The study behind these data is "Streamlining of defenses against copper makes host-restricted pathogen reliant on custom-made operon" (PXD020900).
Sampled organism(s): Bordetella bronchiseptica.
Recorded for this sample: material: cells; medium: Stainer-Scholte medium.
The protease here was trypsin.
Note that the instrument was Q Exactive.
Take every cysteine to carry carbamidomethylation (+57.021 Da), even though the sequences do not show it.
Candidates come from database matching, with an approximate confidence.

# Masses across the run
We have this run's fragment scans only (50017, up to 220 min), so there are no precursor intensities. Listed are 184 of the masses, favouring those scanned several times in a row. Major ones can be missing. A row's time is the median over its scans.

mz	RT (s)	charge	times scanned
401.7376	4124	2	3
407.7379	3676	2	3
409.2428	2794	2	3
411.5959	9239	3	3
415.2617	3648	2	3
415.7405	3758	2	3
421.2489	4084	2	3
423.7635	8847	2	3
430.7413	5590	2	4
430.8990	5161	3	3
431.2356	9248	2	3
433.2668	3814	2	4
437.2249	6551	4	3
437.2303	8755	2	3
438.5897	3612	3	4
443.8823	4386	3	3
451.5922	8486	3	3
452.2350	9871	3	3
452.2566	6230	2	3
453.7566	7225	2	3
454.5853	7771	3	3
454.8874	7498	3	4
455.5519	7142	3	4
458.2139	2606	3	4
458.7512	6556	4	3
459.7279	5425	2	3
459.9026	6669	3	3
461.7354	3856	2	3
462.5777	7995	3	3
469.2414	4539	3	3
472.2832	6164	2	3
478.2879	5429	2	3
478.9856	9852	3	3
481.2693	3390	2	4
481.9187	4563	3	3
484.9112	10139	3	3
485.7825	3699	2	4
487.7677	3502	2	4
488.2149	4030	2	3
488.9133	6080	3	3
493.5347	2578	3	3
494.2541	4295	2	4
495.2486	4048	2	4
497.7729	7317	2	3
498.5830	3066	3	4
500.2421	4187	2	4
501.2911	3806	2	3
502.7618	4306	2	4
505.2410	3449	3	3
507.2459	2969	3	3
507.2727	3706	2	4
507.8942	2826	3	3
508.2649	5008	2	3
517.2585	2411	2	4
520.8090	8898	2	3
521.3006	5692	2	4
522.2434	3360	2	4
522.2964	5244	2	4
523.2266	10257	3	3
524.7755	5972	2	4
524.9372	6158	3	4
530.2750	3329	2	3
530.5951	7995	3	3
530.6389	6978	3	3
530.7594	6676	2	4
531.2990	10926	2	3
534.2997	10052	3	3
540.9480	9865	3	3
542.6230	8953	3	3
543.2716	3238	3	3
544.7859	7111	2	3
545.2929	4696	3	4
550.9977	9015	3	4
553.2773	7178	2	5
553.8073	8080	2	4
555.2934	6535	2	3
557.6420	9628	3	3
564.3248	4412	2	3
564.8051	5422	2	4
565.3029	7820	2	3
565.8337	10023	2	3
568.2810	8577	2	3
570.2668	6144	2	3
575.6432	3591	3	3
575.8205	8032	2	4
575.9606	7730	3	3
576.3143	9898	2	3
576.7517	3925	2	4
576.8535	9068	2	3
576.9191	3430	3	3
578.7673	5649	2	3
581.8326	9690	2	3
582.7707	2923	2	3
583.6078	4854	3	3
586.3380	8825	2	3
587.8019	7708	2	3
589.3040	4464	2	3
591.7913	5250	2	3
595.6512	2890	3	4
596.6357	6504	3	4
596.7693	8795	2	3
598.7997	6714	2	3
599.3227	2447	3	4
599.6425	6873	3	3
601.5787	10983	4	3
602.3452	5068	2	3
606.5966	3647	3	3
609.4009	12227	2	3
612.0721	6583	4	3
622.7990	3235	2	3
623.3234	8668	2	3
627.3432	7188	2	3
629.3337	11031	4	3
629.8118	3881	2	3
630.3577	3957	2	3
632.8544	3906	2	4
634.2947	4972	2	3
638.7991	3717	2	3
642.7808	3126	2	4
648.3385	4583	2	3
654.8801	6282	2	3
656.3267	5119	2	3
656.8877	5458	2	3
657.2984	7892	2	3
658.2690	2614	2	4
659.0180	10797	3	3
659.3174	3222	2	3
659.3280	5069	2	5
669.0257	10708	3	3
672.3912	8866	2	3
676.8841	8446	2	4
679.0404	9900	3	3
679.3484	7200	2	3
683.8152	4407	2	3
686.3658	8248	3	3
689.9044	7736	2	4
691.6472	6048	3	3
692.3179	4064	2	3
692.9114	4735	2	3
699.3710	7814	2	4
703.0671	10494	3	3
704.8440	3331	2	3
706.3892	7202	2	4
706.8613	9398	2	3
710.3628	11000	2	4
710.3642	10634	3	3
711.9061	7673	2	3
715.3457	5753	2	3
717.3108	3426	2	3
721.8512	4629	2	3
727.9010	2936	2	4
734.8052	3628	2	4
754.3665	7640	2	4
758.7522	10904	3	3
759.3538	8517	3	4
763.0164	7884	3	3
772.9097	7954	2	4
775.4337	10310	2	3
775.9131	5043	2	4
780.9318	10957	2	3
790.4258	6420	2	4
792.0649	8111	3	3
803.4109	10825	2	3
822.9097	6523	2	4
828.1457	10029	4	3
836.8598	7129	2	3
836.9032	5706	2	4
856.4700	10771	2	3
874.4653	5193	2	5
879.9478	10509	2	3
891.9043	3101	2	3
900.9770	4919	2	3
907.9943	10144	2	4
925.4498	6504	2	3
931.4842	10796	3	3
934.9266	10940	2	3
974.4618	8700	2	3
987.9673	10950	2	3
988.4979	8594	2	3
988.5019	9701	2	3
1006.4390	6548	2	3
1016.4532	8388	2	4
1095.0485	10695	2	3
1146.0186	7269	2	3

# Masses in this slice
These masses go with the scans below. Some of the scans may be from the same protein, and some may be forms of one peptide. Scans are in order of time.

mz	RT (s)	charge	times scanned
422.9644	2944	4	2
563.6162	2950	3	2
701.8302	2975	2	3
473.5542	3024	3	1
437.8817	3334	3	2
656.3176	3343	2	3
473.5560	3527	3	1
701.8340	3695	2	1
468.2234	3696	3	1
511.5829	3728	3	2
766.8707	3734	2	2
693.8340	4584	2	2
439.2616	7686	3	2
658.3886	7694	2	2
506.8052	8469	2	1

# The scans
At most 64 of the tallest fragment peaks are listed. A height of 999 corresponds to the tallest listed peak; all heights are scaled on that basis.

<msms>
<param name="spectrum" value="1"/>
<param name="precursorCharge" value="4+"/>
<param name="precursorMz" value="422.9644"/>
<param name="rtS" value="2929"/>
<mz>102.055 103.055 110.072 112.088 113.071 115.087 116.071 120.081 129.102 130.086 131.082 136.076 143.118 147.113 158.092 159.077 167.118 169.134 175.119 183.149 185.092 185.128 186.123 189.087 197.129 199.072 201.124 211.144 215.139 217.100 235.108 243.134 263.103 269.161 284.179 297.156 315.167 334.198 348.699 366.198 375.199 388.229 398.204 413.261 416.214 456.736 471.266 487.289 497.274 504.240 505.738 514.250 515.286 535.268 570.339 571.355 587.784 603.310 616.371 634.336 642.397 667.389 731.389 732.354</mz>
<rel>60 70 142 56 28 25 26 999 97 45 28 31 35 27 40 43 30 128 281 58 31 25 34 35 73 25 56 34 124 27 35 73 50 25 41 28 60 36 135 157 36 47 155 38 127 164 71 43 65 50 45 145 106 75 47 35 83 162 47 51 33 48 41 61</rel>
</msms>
Ion assignments: 102.06 (imm(E)), 110.07 (imm(H)), 112.09 (imm(R-NH3)), 120.08 (imm(F)), 158.09 (y1-NH3), 175.12 (y1), 186.12 (b2), 201.12 (int. TV), 235.11 (int. FD-CO), 263.10 (int. FD), 284.18 (y4²⁺), 297.16 (b3-H2O), 315.17 (b3), 348.70 (y5²⁺), 398.20 (b4-H2O), 413.26 (y3-NH3), 416.21 (b4), 456.74 (y7²⁺), 487.29 (a5), 497.27 (b5-H2O), 505.74 (y8-NH3²⁺), 514.25 (y8²⁺), 515.29 (b5), 587.78 (y9²⁺)
First choice: KGETVFDTDEHVRR, probability 0.99
Source protein: Thiolase (BB3364, A0A0H3LQV5)

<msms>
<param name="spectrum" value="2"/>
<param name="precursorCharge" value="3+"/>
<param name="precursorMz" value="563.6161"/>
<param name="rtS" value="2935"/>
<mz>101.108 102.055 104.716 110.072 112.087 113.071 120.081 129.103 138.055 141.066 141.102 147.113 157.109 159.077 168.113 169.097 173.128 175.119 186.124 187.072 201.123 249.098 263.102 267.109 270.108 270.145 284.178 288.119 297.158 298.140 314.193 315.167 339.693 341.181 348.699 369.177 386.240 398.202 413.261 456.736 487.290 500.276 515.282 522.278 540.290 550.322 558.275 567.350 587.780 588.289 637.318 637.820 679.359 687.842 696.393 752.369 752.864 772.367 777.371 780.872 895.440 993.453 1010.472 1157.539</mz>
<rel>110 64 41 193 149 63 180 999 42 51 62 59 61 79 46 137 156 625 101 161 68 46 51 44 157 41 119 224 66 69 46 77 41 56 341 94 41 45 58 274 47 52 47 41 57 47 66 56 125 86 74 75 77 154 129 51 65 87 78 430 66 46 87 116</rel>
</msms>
Same neutral mass as scan 1, at another charge and at about the same time. The peaks in common include scan 1's b2, b3, b5, y1, y4²⁺, y5²⁺, y7²⁺ and y9²⁺.
Ion assignments: 101.11 (a1), 102.06 (imm(E)), 110.07 (imm(H)), 112.09 (imm(R-NH3)), 120.08 (imm(F)), 157.11 (y1-H2O), 159.08 (int. GE-CO), 168.11 (b2-H2O), 169.10 (b2-NH3), 173.13 (int. TV-CO), 175.12 (y1), 186.12 (b2), 187.07 (int. GE), 201.12 (int. TV), 249.10 (int. EH-H2O), 263.10 (int. FD), 267.11 (int. EH), 270.11 (int. GET-H2O), 284.18 (y4²⁺), 288.12 (int. GET), 297.16 (b3-H2O), 298.14 (b3-NH3), 314.19 (y2-NH3), 315.17 (b3), 339.69 (y5-H2O²⁺), 348.70 (y5²⁺), 398.20 (b4-H2O), 413.26 (y3-NH3), 456.74 (y7²⁺), 487.29 (a5), 515.28 (b5), 522.28 (int. EHVR), 550.32 (y4-NH3), 567.35 (y4), 587.78 (y9²⁺), 637.32 (y10²⁺), 637.82 (y10²⁺ 13C), 679.36 (y5-NH3), 687.84 (y11²⁺), 696.39 (y5), 752.37 (y12²⁺), 752.86 (y12²⁺ 13C), 772.37 (y13-NH3²⁺), 777.37 (b7), 780.87 (y13²⁺), 895.44 (y7-NH3), 993.45 (b9), 1010.47 (y8-NH3), 1157.54 (y9-NH3)
First choice: KGETVFDTDEHVRR, probability 0.99
Source protein: Thiolase (BB3364, A0A0H3LQV5)

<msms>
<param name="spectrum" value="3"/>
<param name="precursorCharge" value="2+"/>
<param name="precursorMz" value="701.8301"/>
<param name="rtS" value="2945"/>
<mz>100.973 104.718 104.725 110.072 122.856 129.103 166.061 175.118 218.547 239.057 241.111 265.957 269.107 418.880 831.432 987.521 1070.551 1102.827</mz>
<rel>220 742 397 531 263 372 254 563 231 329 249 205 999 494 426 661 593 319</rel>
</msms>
Ion assignments: 110.07 (imm(H)), 175.12 (y1), 241.11 (a2), 269.11 (b2), 831.43 (y8), 987.52 (y10)
First choice: MHM[Oxidation]GVTAENVAAR, probability 0.90
Source protein: Thiolase (BB3364, A0A0H3LQV5)

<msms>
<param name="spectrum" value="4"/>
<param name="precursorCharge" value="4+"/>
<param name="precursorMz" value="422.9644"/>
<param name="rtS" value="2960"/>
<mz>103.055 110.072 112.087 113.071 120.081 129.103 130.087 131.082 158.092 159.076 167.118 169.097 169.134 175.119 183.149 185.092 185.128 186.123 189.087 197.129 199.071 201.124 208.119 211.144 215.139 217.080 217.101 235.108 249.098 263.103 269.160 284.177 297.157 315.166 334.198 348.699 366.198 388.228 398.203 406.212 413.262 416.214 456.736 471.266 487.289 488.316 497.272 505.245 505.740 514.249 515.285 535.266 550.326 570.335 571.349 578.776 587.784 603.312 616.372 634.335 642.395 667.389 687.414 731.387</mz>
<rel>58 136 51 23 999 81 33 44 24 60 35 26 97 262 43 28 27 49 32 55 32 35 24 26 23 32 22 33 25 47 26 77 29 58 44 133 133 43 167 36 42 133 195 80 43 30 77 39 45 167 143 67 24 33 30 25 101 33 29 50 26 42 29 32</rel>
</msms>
The same precursor as scan 1. The peaks in common include scan 1's b4, b5, y1, y4²⁺, y5²⁺, y7²⁺, y8²⁺ and y9²⁺.
Ion assignments: 110.07 (imm(H)), 112.09 (imm(R-NH3)), 120.08 (imm(F)), 158.09 (y1-NH3), 169.10 (b2-NH3), 175.12 (y1), 186.12 (b2), 189.09 (int. DT-CO), 199.07 (int. DT-H2O), 201.12 (int. TV), 217.08 (int. DT), 235.11 (int. FD-CO), 263.10 (int. FD), 284.18 (y4²⁺), 297.16 (b3-H2O), 315.17 (b3), 348.70 (y5²⁺), 398.20 (b4-H2O), 406.21 (y6²⁺), 413.26 (y3-NH3), 416.21 (b4), 456.74 (y7²⁺), 487.29 (a5), 497.27 (b5-H2O), 505.25 (y8-H2O²⁺), 505.74 (y8-NH3²⁺), 514.25 (y8²⁺), 515.29 (b5), 550.33 (y4-NH3), 578.78 (y9-H2O²⁺), 587.78 (y9²⁺)
First choice: KGETVFDTDEHVRR, probability 0.99
Source protein: Thiolase (BB3364, A0A0H3LQV5)

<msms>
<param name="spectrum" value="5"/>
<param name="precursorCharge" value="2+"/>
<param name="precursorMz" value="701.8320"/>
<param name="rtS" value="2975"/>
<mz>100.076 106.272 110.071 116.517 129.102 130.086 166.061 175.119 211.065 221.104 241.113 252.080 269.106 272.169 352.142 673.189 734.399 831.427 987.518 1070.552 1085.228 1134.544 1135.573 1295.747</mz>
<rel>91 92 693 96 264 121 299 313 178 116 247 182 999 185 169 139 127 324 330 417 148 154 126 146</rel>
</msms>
Same precursor as scan 3. The peaks in common include that scan's b2, y1, y8 and y10.
Ion assignments: 110.07 (imm(H)), 175.12 (y1), 241.11 (a2), 269.11 (b2), 352.14 (b3-CH4SO), 831.43 (y8), 987.52 (y10), 1070.55 (y11-CH4SO), 1134.54 (y11)
First choice: MHM[Oxidation]GVTAENVAAR, probability 0.90
Source protein: Thiolase (BB3364, A0A0H3LQV5)

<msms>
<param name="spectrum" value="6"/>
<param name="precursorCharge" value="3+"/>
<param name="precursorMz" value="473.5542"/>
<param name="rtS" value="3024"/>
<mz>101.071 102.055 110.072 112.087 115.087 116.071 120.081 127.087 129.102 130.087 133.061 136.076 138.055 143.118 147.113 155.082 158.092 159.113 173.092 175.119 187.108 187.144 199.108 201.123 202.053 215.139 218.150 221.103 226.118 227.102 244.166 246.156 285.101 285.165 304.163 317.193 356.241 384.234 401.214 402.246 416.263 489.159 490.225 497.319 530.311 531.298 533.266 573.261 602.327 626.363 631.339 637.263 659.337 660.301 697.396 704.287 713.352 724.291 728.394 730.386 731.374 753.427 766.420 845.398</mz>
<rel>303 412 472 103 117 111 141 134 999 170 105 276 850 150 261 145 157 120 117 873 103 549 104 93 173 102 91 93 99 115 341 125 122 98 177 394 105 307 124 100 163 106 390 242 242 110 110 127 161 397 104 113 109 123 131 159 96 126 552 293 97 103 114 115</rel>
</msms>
Ion assignments: 102.06 (imm(E)), 110.07 (imm(H)), 112.09 (imm(R-NH3)), 158.09 (y1-NH3), 175.12 (y1), 221.10 (b2-CH4SO), 246.16 (y2), 285.10 (b2), 317.19 (y3), 416.26 (y4), 489.16 (b4), 530.31 (y5), 713.35 (y7-NH3), 730.39 (y7)
First choice: M[Oxidation]HM[Oxidation]GVTAENVAAR, probability 0.99
Source protein: Thiolase (BB3364, A0A0H3LQV5)
Likely co-fragmented peptide: RQVLEASM[Oxidation]GEER (3+, m/z 474.23): 285.17 (b2), 304.16 (y2), 384.23 (b3), 490.23 (y4), 497.32 (b4), 626.36 (b5), 637.26 (y5), 697.40 (b6), 724.29 (y6)

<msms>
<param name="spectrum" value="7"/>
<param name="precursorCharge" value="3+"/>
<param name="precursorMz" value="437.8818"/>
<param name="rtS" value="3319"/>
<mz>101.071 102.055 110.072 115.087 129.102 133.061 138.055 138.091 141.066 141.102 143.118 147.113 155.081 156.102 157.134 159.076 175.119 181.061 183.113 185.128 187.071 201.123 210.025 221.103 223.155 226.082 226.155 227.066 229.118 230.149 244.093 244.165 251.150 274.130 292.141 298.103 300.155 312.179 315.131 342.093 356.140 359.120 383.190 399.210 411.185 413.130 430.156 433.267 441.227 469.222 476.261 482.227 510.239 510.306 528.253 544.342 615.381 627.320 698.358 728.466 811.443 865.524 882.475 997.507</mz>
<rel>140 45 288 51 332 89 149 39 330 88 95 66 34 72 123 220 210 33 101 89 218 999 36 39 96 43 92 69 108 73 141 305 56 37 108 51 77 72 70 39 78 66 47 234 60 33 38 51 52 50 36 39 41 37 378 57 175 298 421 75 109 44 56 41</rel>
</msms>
Ion assignments: 101.07 (imm(Q)), 102.06 (imm(E)), 110.07 (imm(H)), 159.08 (a2), 175.12 (y1), 187.07 (b2), 298.10 (b3-NH3), 312.18 (y2), 315.13 (b3), 359.12 (int. DQD), 399.21 (y3), 413.13 (b4-NH3), 430.16 (b4), 510.24 (y4-H2O), 528.25 (y4), 627.32 (y5), 698.36 (y6), 811.44 (y7), 882.48 (y8), 997.51 (y9)
First choice: ADQDALAVESHR, probability 0.99
Source protein: Thiolase (BB3364, A0A0H3LQV5)
Likely co-fragmented peptide: DLAM[Oxidation]HIAATKPK (3+, m/z 437.91): 147.11 (y1), 229.12 (b2), 244.17 (y2), 300.16 (b3), 544.34 (y5), 615.38 (y6), 728.47 (y7), 865.52 (y8)

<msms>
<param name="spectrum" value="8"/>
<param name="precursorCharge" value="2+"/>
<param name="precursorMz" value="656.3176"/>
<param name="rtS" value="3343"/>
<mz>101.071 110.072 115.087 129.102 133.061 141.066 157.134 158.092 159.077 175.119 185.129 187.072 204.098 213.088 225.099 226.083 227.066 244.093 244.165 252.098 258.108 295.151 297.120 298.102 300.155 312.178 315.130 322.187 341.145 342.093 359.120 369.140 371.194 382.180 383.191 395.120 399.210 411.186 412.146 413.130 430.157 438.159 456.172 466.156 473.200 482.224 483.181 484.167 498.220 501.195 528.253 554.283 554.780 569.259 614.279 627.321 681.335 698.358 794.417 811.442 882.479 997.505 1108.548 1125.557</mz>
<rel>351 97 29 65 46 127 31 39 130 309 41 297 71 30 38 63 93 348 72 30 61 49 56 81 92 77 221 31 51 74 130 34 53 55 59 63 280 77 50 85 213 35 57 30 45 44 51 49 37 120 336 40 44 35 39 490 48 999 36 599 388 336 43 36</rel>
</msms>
Same neutral mass as scan 7, in a different charge state and at about the same time. Shared peaks include that scan's y2, y3, y4, y5, y6, y7, y8 and y9.
Ion assignments: 101.07 (imm(Q)), 110.07 (imm(H)), 157.13 (int. AL-CO), 158.09 (y1-NH3), 159.08 (a2), 175.12 (y1), 185.13 (int. AL), 187.07 (b2), 225.10 (int. SH), 244.09 (int. DQ), 295.15 (y2-NH3), 297.12 (b3-H2O), 298.10 (b3-NH3), 300.16 (int. DAL), 312.18 (y2), 315.13 (b3), 359.12 (int. DQD), 371.19 (int. DALA), 382.18 (y3-NH3), 399.21 (y3), 412.15 (b4-H2O), 413.13 (b4-NH3), 430.16 (b4), 473.20 (a5), 483.18 (b5-H2O), 484.17 (b5-NH3), 501.20 (b5), 528.25 (y4), 554.28 (y10-H2O²⁺), 554.78 (y10-H2O²⁺ 13C), 569.26 (b11²⁺), 614.28 (b6), 627.32 (y5), 681.34 (y6-NH3), 698.36 (y6), 794.42 (y7-NH3), 811.44 (y7), 882.48 (y8), 997.51 (y9), 1108.55 (y10-NH3), 1125.56 (y10)
First choice: ADQDALAVESHR, probability 0.99
Source protein: Thiolase (BB3364, A0A0H3LQV5)

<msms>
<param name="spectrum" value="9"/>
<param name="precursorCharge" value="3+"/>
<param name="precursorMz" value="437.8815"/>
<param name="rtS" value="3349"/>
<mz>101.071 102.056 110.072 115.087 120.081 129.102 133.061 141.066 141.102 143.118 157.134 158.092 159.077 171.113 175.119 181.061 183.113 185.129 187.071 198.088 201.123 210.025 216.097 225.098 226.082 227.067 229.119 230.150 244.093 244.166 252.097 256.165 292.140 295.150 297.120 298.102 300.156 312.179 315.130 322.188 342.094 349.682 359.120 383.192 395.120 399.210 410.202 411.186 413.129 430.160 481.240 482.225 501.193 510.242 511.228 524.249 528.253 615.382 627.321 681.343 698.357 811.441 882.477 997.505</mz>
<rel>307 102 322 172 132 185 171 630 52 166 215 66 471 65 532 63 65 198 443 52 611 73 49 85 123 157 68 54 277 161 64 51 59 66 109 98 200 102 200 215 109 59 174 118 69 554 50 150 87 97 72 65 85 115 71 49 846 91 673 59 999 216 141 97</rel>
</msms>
Same precursor as scan 7. Shared peaks include scan 7's y2, y3, y4, y5, y6, y7, y8 and y9.
Ion assignments: 101.07 (imm(Q)), 102.06 (imm(E)), 110.07 (imm(H)), 143.12 (int. AV-CO), 157.13 (int. AL-CO), 158.09 (y1-NH3), 159.08 (a2), 171.11 (int. AV), 175.12 (y1), 185.13 (int. AL), 187.07 (b2), 201.12 (int. VE-CO), 216.10 (int. DQ-CO), 225.10 (int. SH), 229.12 (int. VE), 244.09 (int. DQ), 256.17 (int. ALA), 295.15 (y2-NH3), 297.12 (b3-H2O), 298.10 (b3-NH3), 300.16 (int. DAL), 312.18 (y2), 315.13 (b3), 349.68 (y6²⁺), 359.12 (int. DQD), 399.21 (y3), 413.13 (b4-NH3), 430.16 (b4), 501.19 (b5), 510.24 (y4-H2O), 511.23 (y4-NH3), 528.25 (y4), 627.32 (y5), 698.36 (y6), 811.44 (y7), 882.48 (y8), 997.51 (y9)
First choice: ADQDALAVESHR, probability 0.99
Source protein: Thiolase (BB3364, A0A0H3LQV5)

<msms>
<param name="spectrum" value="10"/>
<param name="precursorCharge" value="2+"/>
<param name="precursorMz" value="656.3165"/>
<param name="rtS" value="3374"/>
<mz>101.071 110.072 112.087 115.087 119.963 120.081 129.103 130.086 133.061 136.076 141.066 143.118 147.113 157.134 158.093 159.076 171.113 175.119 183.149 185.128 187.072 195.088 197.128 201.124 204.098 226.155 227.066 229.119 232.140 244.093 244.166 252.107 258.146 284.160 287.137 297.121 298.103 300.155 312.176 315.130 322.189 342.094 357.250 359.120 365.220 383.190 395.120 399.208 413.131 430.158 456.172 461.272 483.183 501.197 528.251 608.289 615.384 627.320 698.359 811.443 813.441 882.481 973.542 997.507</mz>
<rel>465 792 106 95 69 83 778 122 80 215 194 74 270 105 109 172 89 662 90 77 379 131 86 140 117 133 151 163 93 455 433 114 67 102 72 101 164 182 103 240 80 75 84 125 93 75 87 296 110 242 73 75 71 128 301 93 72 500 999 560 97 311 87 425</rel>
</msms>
Same precursor as scan 8. The peaks in common include that scan's y2, y3, y4, y5, y6, y7, y8 and y9.
Ion assignments: 101.07 (imm(Q)), 110.07 (imm(H)), 112.09 (imm(R-NH3)), 143.12 (int. AV-CO), 157.13 (int. AL-CO), 158.09 (y1-NH3), 159.08 (a2), 171.11 (int. AV), 175.12 (y1), 185.13 (int. AL), 187.07 (b2), 201.12 (int. VE-CO), 229.12 (int. VE), 244.09 (int. DQ), 287.14 (a3), 297.12 (b3-H2O), 298.10 (b3-NH3), 300.16 (int. DAL), 312.18 (y2), 315.13 (b3), 359.12 (int. DQD), 399.21 (y3), 413.13 (b4-NH3), 430.16 (b4), 483.18 (b5-H2O), 501.20 (b5), 528.25 (y4), 627.32 (y5), 698.36 (y6), 811.44 (y7), 882.48 (y8), 997.51 (y9)
First choice: ADQDALAVESHR, probability 0.99
Source protein: Thiolase (BB3364, A0A0H3LQV5)

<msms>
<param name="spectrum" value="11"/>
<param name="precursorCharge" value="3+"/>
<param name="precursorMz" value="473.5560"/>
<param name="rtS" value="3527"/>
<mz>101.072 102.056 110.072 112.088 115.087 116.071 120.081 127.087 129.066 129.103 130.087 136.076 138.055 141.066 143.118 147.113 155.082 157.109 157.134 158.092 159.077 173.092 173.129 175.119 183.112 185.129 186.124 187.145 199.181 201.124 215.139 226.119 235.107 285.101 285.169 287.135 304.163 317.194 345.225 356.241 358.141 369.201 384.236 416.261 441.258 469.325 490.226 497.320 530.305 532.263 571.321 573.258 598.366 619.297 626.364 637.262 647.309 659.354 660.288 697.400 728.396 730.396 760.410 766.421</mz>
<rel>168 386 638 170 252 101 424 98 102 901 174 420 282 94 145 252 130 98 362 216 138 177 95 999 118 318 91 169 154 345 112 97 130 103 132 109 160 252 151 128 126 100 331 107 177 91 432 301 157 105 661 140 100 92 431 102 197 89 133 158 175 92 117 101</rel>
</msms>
Same precursor as scan 6, but 8 min later. Recurring here: scan 6's b2, y1, y3, y4, y5 and y7.
Ion assignments: 102.06 (imm(E)), 110.07 (imm(H)), 112.09 (imm(R-NH3)), 157.11 (y1-H2O), 158.09 (y1-NH3), 175.12 (y1), 285.10 (b2), 317.19 (y3), 416.26 (y4), 530.31 (y5), 659.35 (y6), 730.40 (y7)
First choice: M[Oxidation]HM[Oxidation]GVTAENVAAR, probability 0.99
Source protein: Thiolase (BB3364, A0A0H3LQV5)

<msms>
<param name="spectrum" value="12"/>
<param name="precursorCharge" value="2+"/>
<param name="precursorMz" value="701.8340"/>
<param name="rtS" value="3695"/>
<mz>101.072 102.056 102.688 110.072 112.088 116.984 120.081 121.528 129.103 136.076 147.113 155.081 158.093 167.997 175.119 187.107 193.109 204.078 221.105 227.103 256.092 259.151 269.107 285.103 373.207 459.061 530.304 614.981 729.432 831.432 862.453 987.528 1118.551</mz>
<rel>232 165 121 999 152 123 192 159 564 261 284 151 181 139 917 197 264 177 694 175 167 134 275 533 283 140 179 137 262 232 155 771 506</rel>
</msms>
Same precursor as scan 5, but 12 min later. A modification may sit on another residue here, which would move the fragments between the two sites. Shared peaks include scan 5's y1, y8 and y10.
Ion assignments: 102.06 (imm(E)), 110.07 (imm(H)), 112.09 (imm(R-NH3)), 158.09 (y1-NH3), 175.12 (y1), 221.11 (b2-CH4SO), 269.11 (int. HM), 285.10 (b2), 530.30 (y5), 831.43 (y8), 987.53 (y10), 1118.55 (y11)
First choice: M[Oxidation]HMGVTAENVAAR, probability 0.90
Source protein: Thiolase (BB3364, A0A0H3LQV5)

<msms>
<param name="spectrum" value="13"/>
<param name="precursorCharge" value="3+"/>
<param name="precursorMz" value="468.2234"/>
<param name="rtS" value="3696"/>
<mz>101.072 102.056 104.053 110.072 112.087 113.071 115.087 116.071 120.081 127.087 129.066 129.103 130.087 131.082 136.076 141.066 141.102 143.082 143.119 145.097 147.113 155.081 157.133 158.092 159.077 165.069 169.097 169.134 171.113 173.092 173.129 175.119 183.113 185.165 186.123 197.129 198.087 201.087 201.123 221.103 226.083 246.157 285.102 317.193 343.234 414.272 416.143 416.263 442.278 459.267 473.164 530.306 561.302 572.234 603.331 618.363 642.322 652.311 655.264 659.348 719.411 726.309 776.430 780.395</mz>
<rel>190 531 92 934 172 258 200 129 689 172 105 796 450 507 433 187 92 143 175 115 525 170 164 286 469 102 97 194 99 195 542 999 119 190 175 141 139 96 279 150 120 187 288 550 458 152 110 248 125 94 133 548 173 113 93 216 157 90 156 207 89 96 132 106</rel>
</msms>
The same neutral mass as scan 12, at another charge and at about the same time. Recurring here: that scan's b2, y1 and y5.
Ion assignments: 102.06 (imm(E)), 104.05 (imm(M)), 110.07 (imm(H)), 112.09 (imm(R-NH3)), 158.09 (y1-NH3), 175.12 (y1), 221.10 (b2-CH4SO), 246.16 (y2), 285.10 (b2), 317.19 (y3), 416.14 (b3), 416.26 (y4), 473.16 (b4), 530.31 (y5), 572.23 (b5), 642.32 (y6-NH3), 655.26 (b6-H2O), 659.35 (y6), 726.31 (b7-H2O)
First choice: M[Oxidation]HMGVTAENVAAR, probability 0.98
Source protein: Thiolase (BB3364, A0A0H3LQV5)

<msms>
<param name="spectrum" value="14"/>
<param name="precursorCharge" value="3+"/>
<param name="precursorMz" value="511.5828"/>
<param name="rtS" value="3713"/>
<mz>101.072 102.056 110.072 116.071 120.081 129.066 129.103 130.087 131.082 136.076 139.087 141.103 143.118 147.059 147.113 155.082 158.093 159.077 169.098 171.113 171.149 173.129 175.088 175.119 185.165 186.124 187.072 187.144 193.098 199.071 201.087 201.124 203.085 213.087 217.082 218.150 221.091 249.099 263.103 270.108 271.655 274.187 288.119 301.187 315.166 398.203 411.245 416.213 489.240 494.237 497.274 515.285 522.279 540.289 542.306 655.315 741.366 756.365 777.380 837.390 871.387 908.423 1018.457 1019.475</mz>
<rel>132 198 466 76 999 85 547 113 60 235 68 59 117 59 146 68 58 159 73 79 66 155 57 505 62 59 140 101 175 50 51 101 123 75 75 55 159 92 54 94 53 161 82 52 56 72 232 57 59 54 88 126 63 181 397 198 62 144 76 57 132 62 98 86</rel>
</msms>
Compared with scan 2, this peptide measures about 156.10 Da lighter. The peaks in common include scan 2's b2, b3, b5, b7 and y1. Shifted by that mass: scan 2's y4 to 411.25 (y3 here), y5 to 540.29 (y4 here).
Ion assignments: 102.06 (imm(E)), 110.07 (imm(H)), 120.08 (imm(F)), 158.09 (y1-NH3), 159.08 (int. GE-CO), 169.10 (b2-NH3), 173.13 (int. TV-CO), 175.12 (y1), 186.12 (b2), 187.07 (int. GE), 199.07 (int. DT-H2O), 201.12 (int. TV), 217.08 (int. DT), 263.10 (int. FD), 270.11 (int. GET-H2O), 274.19 (y2), 288.12 (int. GET), 315.17 (b3), 398.20 (b4-H2O), 411.25 (y3), 416.21 (b4), 497.27 (b5-H2O), 515.29 (b5), 522.28 (y4-H2O), 540.29 (y4), 655.32 (y5), 756.37 (y6), 777.38 (b7), 871.39 (y7), 1018.46 (y8)
First choice: KGETVFDTDEHVR, probability 0.99
Source protein: Thiolase (BB3364, A0A0H3LQV5)

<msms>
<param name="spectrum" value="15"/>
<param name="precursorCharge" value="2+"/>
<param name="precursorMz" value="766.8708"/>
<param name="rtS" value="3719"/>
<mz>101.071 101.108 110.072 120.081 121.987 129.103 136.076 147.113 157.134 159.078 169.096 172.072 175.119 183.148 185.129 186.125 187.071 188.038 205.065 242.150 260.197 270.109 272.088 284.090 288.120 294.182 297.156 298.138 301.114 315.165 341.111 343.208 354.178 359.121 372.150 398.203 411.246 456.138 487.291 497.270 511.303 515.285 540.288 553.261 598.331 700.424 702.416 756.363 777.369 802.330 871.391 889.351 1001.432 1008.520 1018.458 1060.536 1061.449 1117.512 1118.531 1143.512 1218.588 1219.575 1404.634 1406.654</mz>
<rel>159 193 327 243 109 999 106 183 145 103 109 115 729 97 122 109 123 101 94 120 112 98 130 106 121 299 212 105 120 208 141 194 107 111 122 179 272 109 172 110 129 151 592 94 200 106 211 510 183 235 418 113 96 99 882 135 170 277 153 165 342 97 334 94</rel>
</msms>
Same neutral mass as scan 14, in a different charge state and at about the same time. The peaks in common include that scan's b5, b7, y1, y3, y4, y6, y7 and y8.
Ion assignments: 101.11 (a1), 110.07 (imm(H)), 120.08 (imm(F)), 159.08 (int. GE-CO), 169.10 (b2-NH3), 175.12 (y1), 186.13 (b2), 187.07 (int. GE), 270.11 (int. GET-H2O), 288.12 (int. GET), 297.16 (b3-H2O), 298.14 (b3-NH3), 315.17 (b3), 398.20 (b4-H2O), 411.25 (y3), 487.29 (a5), 497.27 (b5-H2O), 515.29 (b5), 540.29 (y4), 756.36 (y6), 777.37 (b7), 871.39 (y7), 1001.43 (y8-NH3), 1018.46 (y8), 1117.51 (y9), 1218.59 (y10), 1404.63 (y12)
First choice: KGETVFDTDEHVR, probability 0.99
Source protein: Thiolase (BB3364, A0A0H3LQV5)

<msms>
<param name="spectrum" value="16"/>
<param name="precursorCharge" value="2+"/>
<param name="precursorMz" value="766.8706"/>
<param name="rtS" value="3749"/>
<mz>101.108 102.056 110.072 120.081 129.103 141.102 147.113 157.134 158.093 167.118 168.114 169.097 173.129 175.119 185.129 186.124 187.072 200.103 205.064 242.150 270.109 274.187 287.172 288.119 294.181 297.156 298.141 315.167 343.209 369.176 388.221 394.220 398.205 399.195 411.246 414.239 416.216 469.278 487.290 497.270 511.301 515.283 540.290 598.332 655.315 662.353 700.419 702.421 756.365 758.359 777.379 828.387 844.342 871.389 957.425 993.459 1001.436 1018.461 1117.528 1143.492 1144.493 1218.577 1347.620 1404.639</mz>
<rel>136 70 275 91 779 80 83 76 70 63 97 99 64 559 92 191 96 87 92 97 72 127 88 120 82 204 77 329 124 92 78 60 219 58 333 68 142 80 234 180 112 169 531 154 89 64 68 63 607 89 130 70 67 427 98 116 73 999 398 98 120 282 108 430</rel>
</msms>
The same neutral mass as scan 14, in a different charge state. The peaks in common include that scan's y1, y2, y3, y4, y5, y6, y7 and y8.
Ion assignments: 101.11 (a1), 102.06 (imm(E)), 110.07 (imm(H)), 120.08 (imm(F)), 158.09 (y1-NH3), 168.11 (b2-H2O), 169.10 (b2-NH3), 175.12 (y1), 186.12 (b2), 187.07 (int. GE), 270.11 (int. GET-H2O), 274.19 (y2), 287.17 (a3), 288.12 (int. GET), 297.16 (b3-H2O), 298.14 (b3-NH3), 315.17 (b3), 388.22 (a4), 394.22 (y3-NH3), 398.21 (b4-H2O), 411.25 (y3), 416.22 (b4), 487.29 (a5), 497.27 (b5-H2O), 515.28 (b5), 540.29 (y4), 655.32 (y5), 662.35 (b6), 756.37 (y6), 758.36 (parent-NH3²⁺), 777.38 (b7), 871.39 (y7), 993.46 (b9), 1001.44 (y8-NH3), 1018.46 (y8), 1117.53 (y9), 1218.58 (y10), 1347.62 (y11), 1404.64 (y12)
First choice: KGETVFDTDEHVR, probability 0.99
Source protein: Thiolase (BB3364, A0A0H3LQV5)

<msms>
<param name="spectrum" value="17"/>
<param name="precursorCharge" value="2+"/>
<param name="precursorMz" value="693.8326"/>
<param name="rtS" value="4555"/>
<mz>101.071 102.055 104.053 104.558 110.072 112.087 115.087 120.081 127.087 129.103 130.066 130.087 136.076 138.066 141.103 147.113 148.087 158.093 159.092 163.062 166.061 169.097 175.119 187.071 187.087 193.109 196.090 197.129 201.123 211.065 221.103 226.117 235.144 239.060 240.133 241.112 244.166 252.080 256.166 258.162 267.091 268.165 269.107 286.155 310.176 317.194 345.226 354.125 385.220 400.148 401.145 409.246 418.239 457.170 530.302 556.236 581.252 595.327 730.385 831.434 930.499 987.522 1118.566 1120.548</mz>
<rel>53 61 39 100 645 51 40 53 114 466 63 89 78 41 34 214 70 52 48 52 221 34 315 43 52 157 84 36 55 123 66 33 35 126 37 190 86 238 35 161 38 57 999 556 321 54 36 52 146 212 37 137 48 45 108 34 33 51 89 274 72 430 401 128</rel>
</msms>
Compared with scan 3, the neutral mass is about 16.00 Da lighter. The peaks in common include that scan's b2, y1, y8 and y10.
Ion assignments: 102.06 (imm(E)), 104.05 (imm(M)), 110.07 (imm(H)), 112.09 (imm(R-NH3)), 158.09 (y1-NH3), 175.12 (y1), 201.12 (int. VT), 241.11 (a2), 269.11 (b2), 317.19 (y3), 400.15 (b3), 457.17 (b4), 530.30 (y5), 556.24 (b5), 730.39 (y7), 831.43 (y8), 930.50 (y9), 987.52 (y10), 1118.57 (y11)
First choice: MHMGVTAENVAAR, probability 0.99
Source protein: Thiolase (BB3364, A0A0H3LQV5)

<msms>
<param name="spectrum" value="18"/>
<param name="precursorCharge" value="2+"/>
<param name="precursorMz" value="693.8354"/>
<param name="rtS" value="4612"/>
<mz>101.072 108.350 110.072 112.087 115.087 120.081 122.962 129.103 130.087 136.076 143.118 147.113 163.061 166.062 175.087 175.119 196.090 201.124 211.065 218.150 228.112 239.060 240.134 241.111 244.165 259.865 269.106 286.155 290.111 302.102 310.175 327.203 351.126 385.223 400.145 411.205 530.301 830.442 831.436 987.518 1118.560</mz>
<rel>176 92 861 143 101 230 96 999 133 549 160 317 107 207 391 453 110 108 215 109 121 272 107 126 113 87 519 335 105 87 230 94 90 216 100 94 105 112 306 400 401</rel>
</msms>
Same precursor as scan 17. Recurring here: scan 17's b2, b3, y1, y5, y8, y10 and y11.
Ion assignments: 110.07 (imm(H)), 112.09 (imm(R-NH3)), 175.12 (y1), 241.11 (a2), 269.11 (b2), 400.15 (b3), 530.30 (y5), 831.44 (y8), 987.52 (y10), 1118.56 (y11)
First choice: MHMGVTAENVAAR, probability 0.90
Source protein: Thiolase (BB3364, A0A0H3LQV5)

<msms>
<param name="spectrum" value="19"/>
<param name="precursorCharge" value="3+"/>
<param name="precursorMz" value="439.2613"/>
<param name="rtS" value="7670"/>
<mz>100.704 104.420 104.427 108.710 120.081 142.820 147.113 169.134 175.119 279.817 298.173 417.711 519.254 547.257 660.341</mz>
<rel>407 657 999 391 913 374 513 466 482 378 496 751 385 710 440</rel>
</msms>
Ion assignments: 120.08 (imm(F)), 147.11 (y1), 547.26 (b4), 660.34 (b5)
First choice: FRDQIVPVTLK, probability 0.90
Source protein: Thiolase (BB3364, A0A0H3LQV5)

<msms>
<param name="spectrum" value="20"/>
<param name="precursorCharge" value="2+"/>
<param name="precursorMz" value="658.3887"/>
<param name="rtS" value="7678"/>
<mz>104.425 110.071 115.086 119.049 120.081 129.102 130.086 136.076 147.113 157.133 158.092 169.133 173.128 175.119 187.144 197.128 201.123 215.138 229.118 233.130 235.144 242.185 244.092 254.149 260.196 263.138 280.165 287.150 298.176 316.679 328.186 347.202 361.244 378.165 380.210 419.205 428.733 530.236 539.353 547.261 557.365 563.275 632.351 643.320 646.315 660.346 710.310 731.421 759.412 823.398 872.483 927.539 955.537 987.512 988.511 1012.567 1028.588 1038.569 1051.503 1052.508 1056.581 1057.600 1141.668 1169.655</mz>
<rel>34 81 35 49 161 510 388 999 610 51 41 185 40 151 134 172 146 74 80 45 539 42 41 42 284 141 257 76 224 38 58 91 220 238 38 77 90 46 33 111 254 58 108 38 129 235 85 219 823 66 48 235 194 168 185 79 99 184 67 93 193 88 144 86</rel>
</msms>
Same neutral mass as scan 19, at another charge and at about the same time. The peaks in common include scan 19's b4, b5 and y1.
Ion assignments: 120.08 (imm(F)), 129.10 (y1-H2O), 130.09 (y1-NH3), 147.11 (y1), 242.19 (y2-H2O), 260.20 (y2), 280.17 (int. PVT-H2O), 287.15 (b2-NH3), 298.18 (int. PVT), 361.24 (y3), 380.21 (b6²⁺), 419.21 (b3), 428.73 (b7²⁺), 530.24 (b4-NH3), 539.35 (y5-H2O), 547.26 (b4), 557.37 (y5), 632.35 (a5), 643.32 (b5-NH3), 660.35 (b5), 731.42 (a6), 759.41 (b6), 927.54 (a8), 955.54 (b8), 1028.59 (a9), 1038.57 (b9-H2O), 1056.58 (b9), 1141.67 (a10), 1169.66 (b10)
First choice: FRDQIVPVTLK, probability 0.99
Source protein: Thiolase (BB3364, A0A0H3LQV5)

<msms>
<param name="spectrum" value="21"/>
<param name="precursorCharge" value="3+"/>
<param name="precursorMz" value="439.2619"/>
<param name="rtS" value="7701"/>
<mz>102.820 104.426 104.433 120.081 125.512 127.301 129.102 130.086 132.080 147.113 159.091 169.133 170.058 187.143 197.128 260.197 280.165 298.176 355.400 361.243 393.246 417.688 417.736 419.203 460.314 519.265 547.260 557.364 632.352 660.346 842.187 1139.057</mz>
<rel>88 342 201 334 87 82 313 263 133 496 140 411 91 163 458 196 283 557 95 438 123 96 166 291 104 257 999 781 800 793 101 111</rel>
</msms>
Same neutral mass as scan 20, in a different charge state and at about the same time. Recurring here: scan 20's b3, b4, b5, y1, y2, y3 and y5.
Ion assignments: 120.08 (imm(F)), 129.10 (y1-H2O), 130.09 (y1-NH3), 147.11 (y1), 169.13 (int. VP-CO), 197.13 (int. VP), 260.20 (y2), 280.17 (int. PVT-H2O), 298.18 (int. PVT), 361.24 (y3), 419.20 (b3), 460.31 (y4), 519.27 (a4), 547.26 (b4), 557.36 (y5), 632.35 (a5), 660.35 (b5)
First choice: FRDQIVPVTLK, probability 0.99
Source protein: Thiolase (BB3364, A0A0H3LQV5)

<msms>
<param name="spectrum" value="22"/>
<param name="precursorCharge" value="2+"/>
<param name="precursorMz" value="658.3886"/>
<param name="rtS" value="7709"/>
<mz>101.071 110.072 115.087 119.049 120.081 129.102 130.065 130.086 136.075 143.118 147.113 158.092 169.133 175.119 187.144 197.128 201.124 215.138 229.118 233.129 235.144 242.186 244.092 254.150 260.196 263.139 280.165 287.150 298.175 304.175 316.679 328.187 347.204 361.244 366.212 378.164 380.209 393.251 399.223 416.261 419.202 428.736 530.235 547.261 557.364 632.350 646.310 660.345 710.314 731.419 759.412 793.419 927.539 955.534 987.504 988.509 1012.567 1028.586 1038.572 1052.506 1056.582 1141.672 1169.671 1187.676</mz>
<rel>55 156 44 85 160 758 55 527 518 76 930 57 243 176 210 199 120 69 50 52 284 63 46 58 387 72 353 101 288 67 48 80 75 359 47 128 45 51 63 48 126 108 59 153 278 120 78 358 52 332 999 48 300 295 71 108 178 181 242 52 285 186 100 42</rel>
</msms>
Same precursor as scan 20. Recurring here: that scan's b7²⁺, b8, b9, b10, y1, y2, y3 and y5.
Ion assignments: 101.07 (imm(Q)), 120.08 (imm(F)), 129.10 (y1-H2O), 130.09 (y1-NH3), 147.11 (y1), 169.13 (int. VP-CO), 187.14 (int. TL-CO), 197.13 (int. VP), 201.12 (int. VT), 215.14 (int. TL), 242.19 (y2-H2O), 244.09 (int. DQ), 260.20 (y2), 280.17 (int. PVT-H2O), 287.15 (b2-NH3), 298.18 (int. PVT), 304.18 (b2), 361.24 (y3), 380.21 (b6²⁺), 419.20 (b3), 428.74 (b7²⁺), 530.24 (b4-NH3), 547.26 (b4), 557.36 (y5), 632.35 (a5), 660.35 (b5), 731.42 (a6), 759.41 (b6), 927.54 (a8), 955.53 (b8), 1028.59 (a9), 1038.57 (b9-H2O), 1056.58 (b9), 1141.67 (a10), 1169.67 (b10)
First choice: FRDQIVPVTLK, probability 0.99
Source protein: Thiolase (BB3364, A0A0H3LQV5)

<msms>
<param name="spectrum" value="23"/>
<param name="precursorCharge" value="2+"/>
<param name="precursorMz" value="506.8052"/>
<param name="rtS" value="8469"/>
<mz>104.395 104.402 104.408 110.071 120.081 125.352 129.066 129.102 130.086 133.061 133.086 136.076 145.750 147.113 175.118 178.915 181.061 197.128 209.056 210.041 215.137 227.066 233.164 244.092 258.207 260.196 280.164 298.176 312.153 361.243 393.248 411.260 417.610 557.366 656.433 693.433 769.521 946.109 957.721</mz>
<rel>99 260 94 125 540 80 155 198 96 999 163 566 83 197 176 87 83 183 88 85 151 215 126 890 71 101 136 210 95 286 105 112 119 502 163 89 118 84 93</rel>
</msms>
Relative to scan 22, this peptide measures about 303.17 Da lighter. The peaks in common include scan 22's y1, y2, y3 and y5. Moved by the same mass: scan 22's b4 to 244.09 (b2 here).
Ion assignments: 129.10 (y1-H2O), 130.09 (y1-NH3), 147.11 (y1), 227.07 (b2-NH3), 244.09 (b2), 260.20 (y2), 280.16 (int. PVT-H2O), 298.18 (int. PVT), 361.24 (y3), 411.26 (int. PVTL), 557.37 (y5), 656.43 (y6), 769.52 (y7)
First choice: DQIVPVTLK, probability 0.99
Source protein: Thiolase (BB3364, A0A0H3LQV5)

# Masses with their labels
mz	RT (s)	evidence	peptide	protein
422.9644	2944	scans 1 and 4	KGETVFDTDEHVRR	Thiolase (A0A0H3LQV5)
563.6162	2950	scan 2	KGETVFDTDEHVRR	Thiolase (A0A0H3LQV5)
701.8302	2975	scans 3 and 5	MHM[Oxidation]GVTAENVAAR	Thiolase (A0A0H3LQV5)
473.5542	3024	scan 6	M[Oxidation]HM[Oxidation]GVTAENVAAR	Thiolase (A0A0H3LQV5)
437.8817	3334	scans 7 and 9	ADQDALAVESHR	Thiolase (A0A0H3LQV5)
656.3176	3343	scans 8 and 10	ADQDALAVESHR	Thiolase (A0A0H3LQV5)
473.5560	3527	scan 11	M[Oxidation]HM[Oxidation]GVTAENVAAR	Thiolase (A0A0H3LQV5)
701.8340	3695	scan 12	M[Oxidation]HMGVTAENVAAR	Thiolase (A0A0H3LQV5)
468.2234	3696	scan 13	M[Oxidation]HMGVTAENVAAR	Thiolase (A0A0H3LQV5)
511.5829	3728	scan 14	KGETVFDTDEHVR	Thiolase (A0A0H3LQV5)
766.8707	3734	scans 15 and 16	KGETVFDTDEHVR	Thiolase (A0A0H3LQV5)
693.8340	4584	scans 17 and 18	MHMGVTAENVAAR	Thiolase (A0A0H3LQV5)
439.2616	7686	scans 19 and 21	FRDQIVPVTLK	Thiolase (A0A0H3LQV5)
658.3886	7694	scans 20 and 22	FRDQIVPVTLK	Thiolase (A0A0H3LQV5)
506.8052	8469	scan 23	DQIVPVTLK	Thiolase (A0A0H3LQV5)

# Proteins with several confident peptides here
- Scans 1, 2, 3, 4, 5, 6, 7, 8, 9, 10, 11, 12, 13, 14, 15, 16, 17, 18, 19, 20, 21, 22 and 23: 6 peptides of Thiolase (BB3364, A0A0H3LQV5). These scans cover residues 163-175, 181-192, 203-213 and 216-229 of its 401 residues.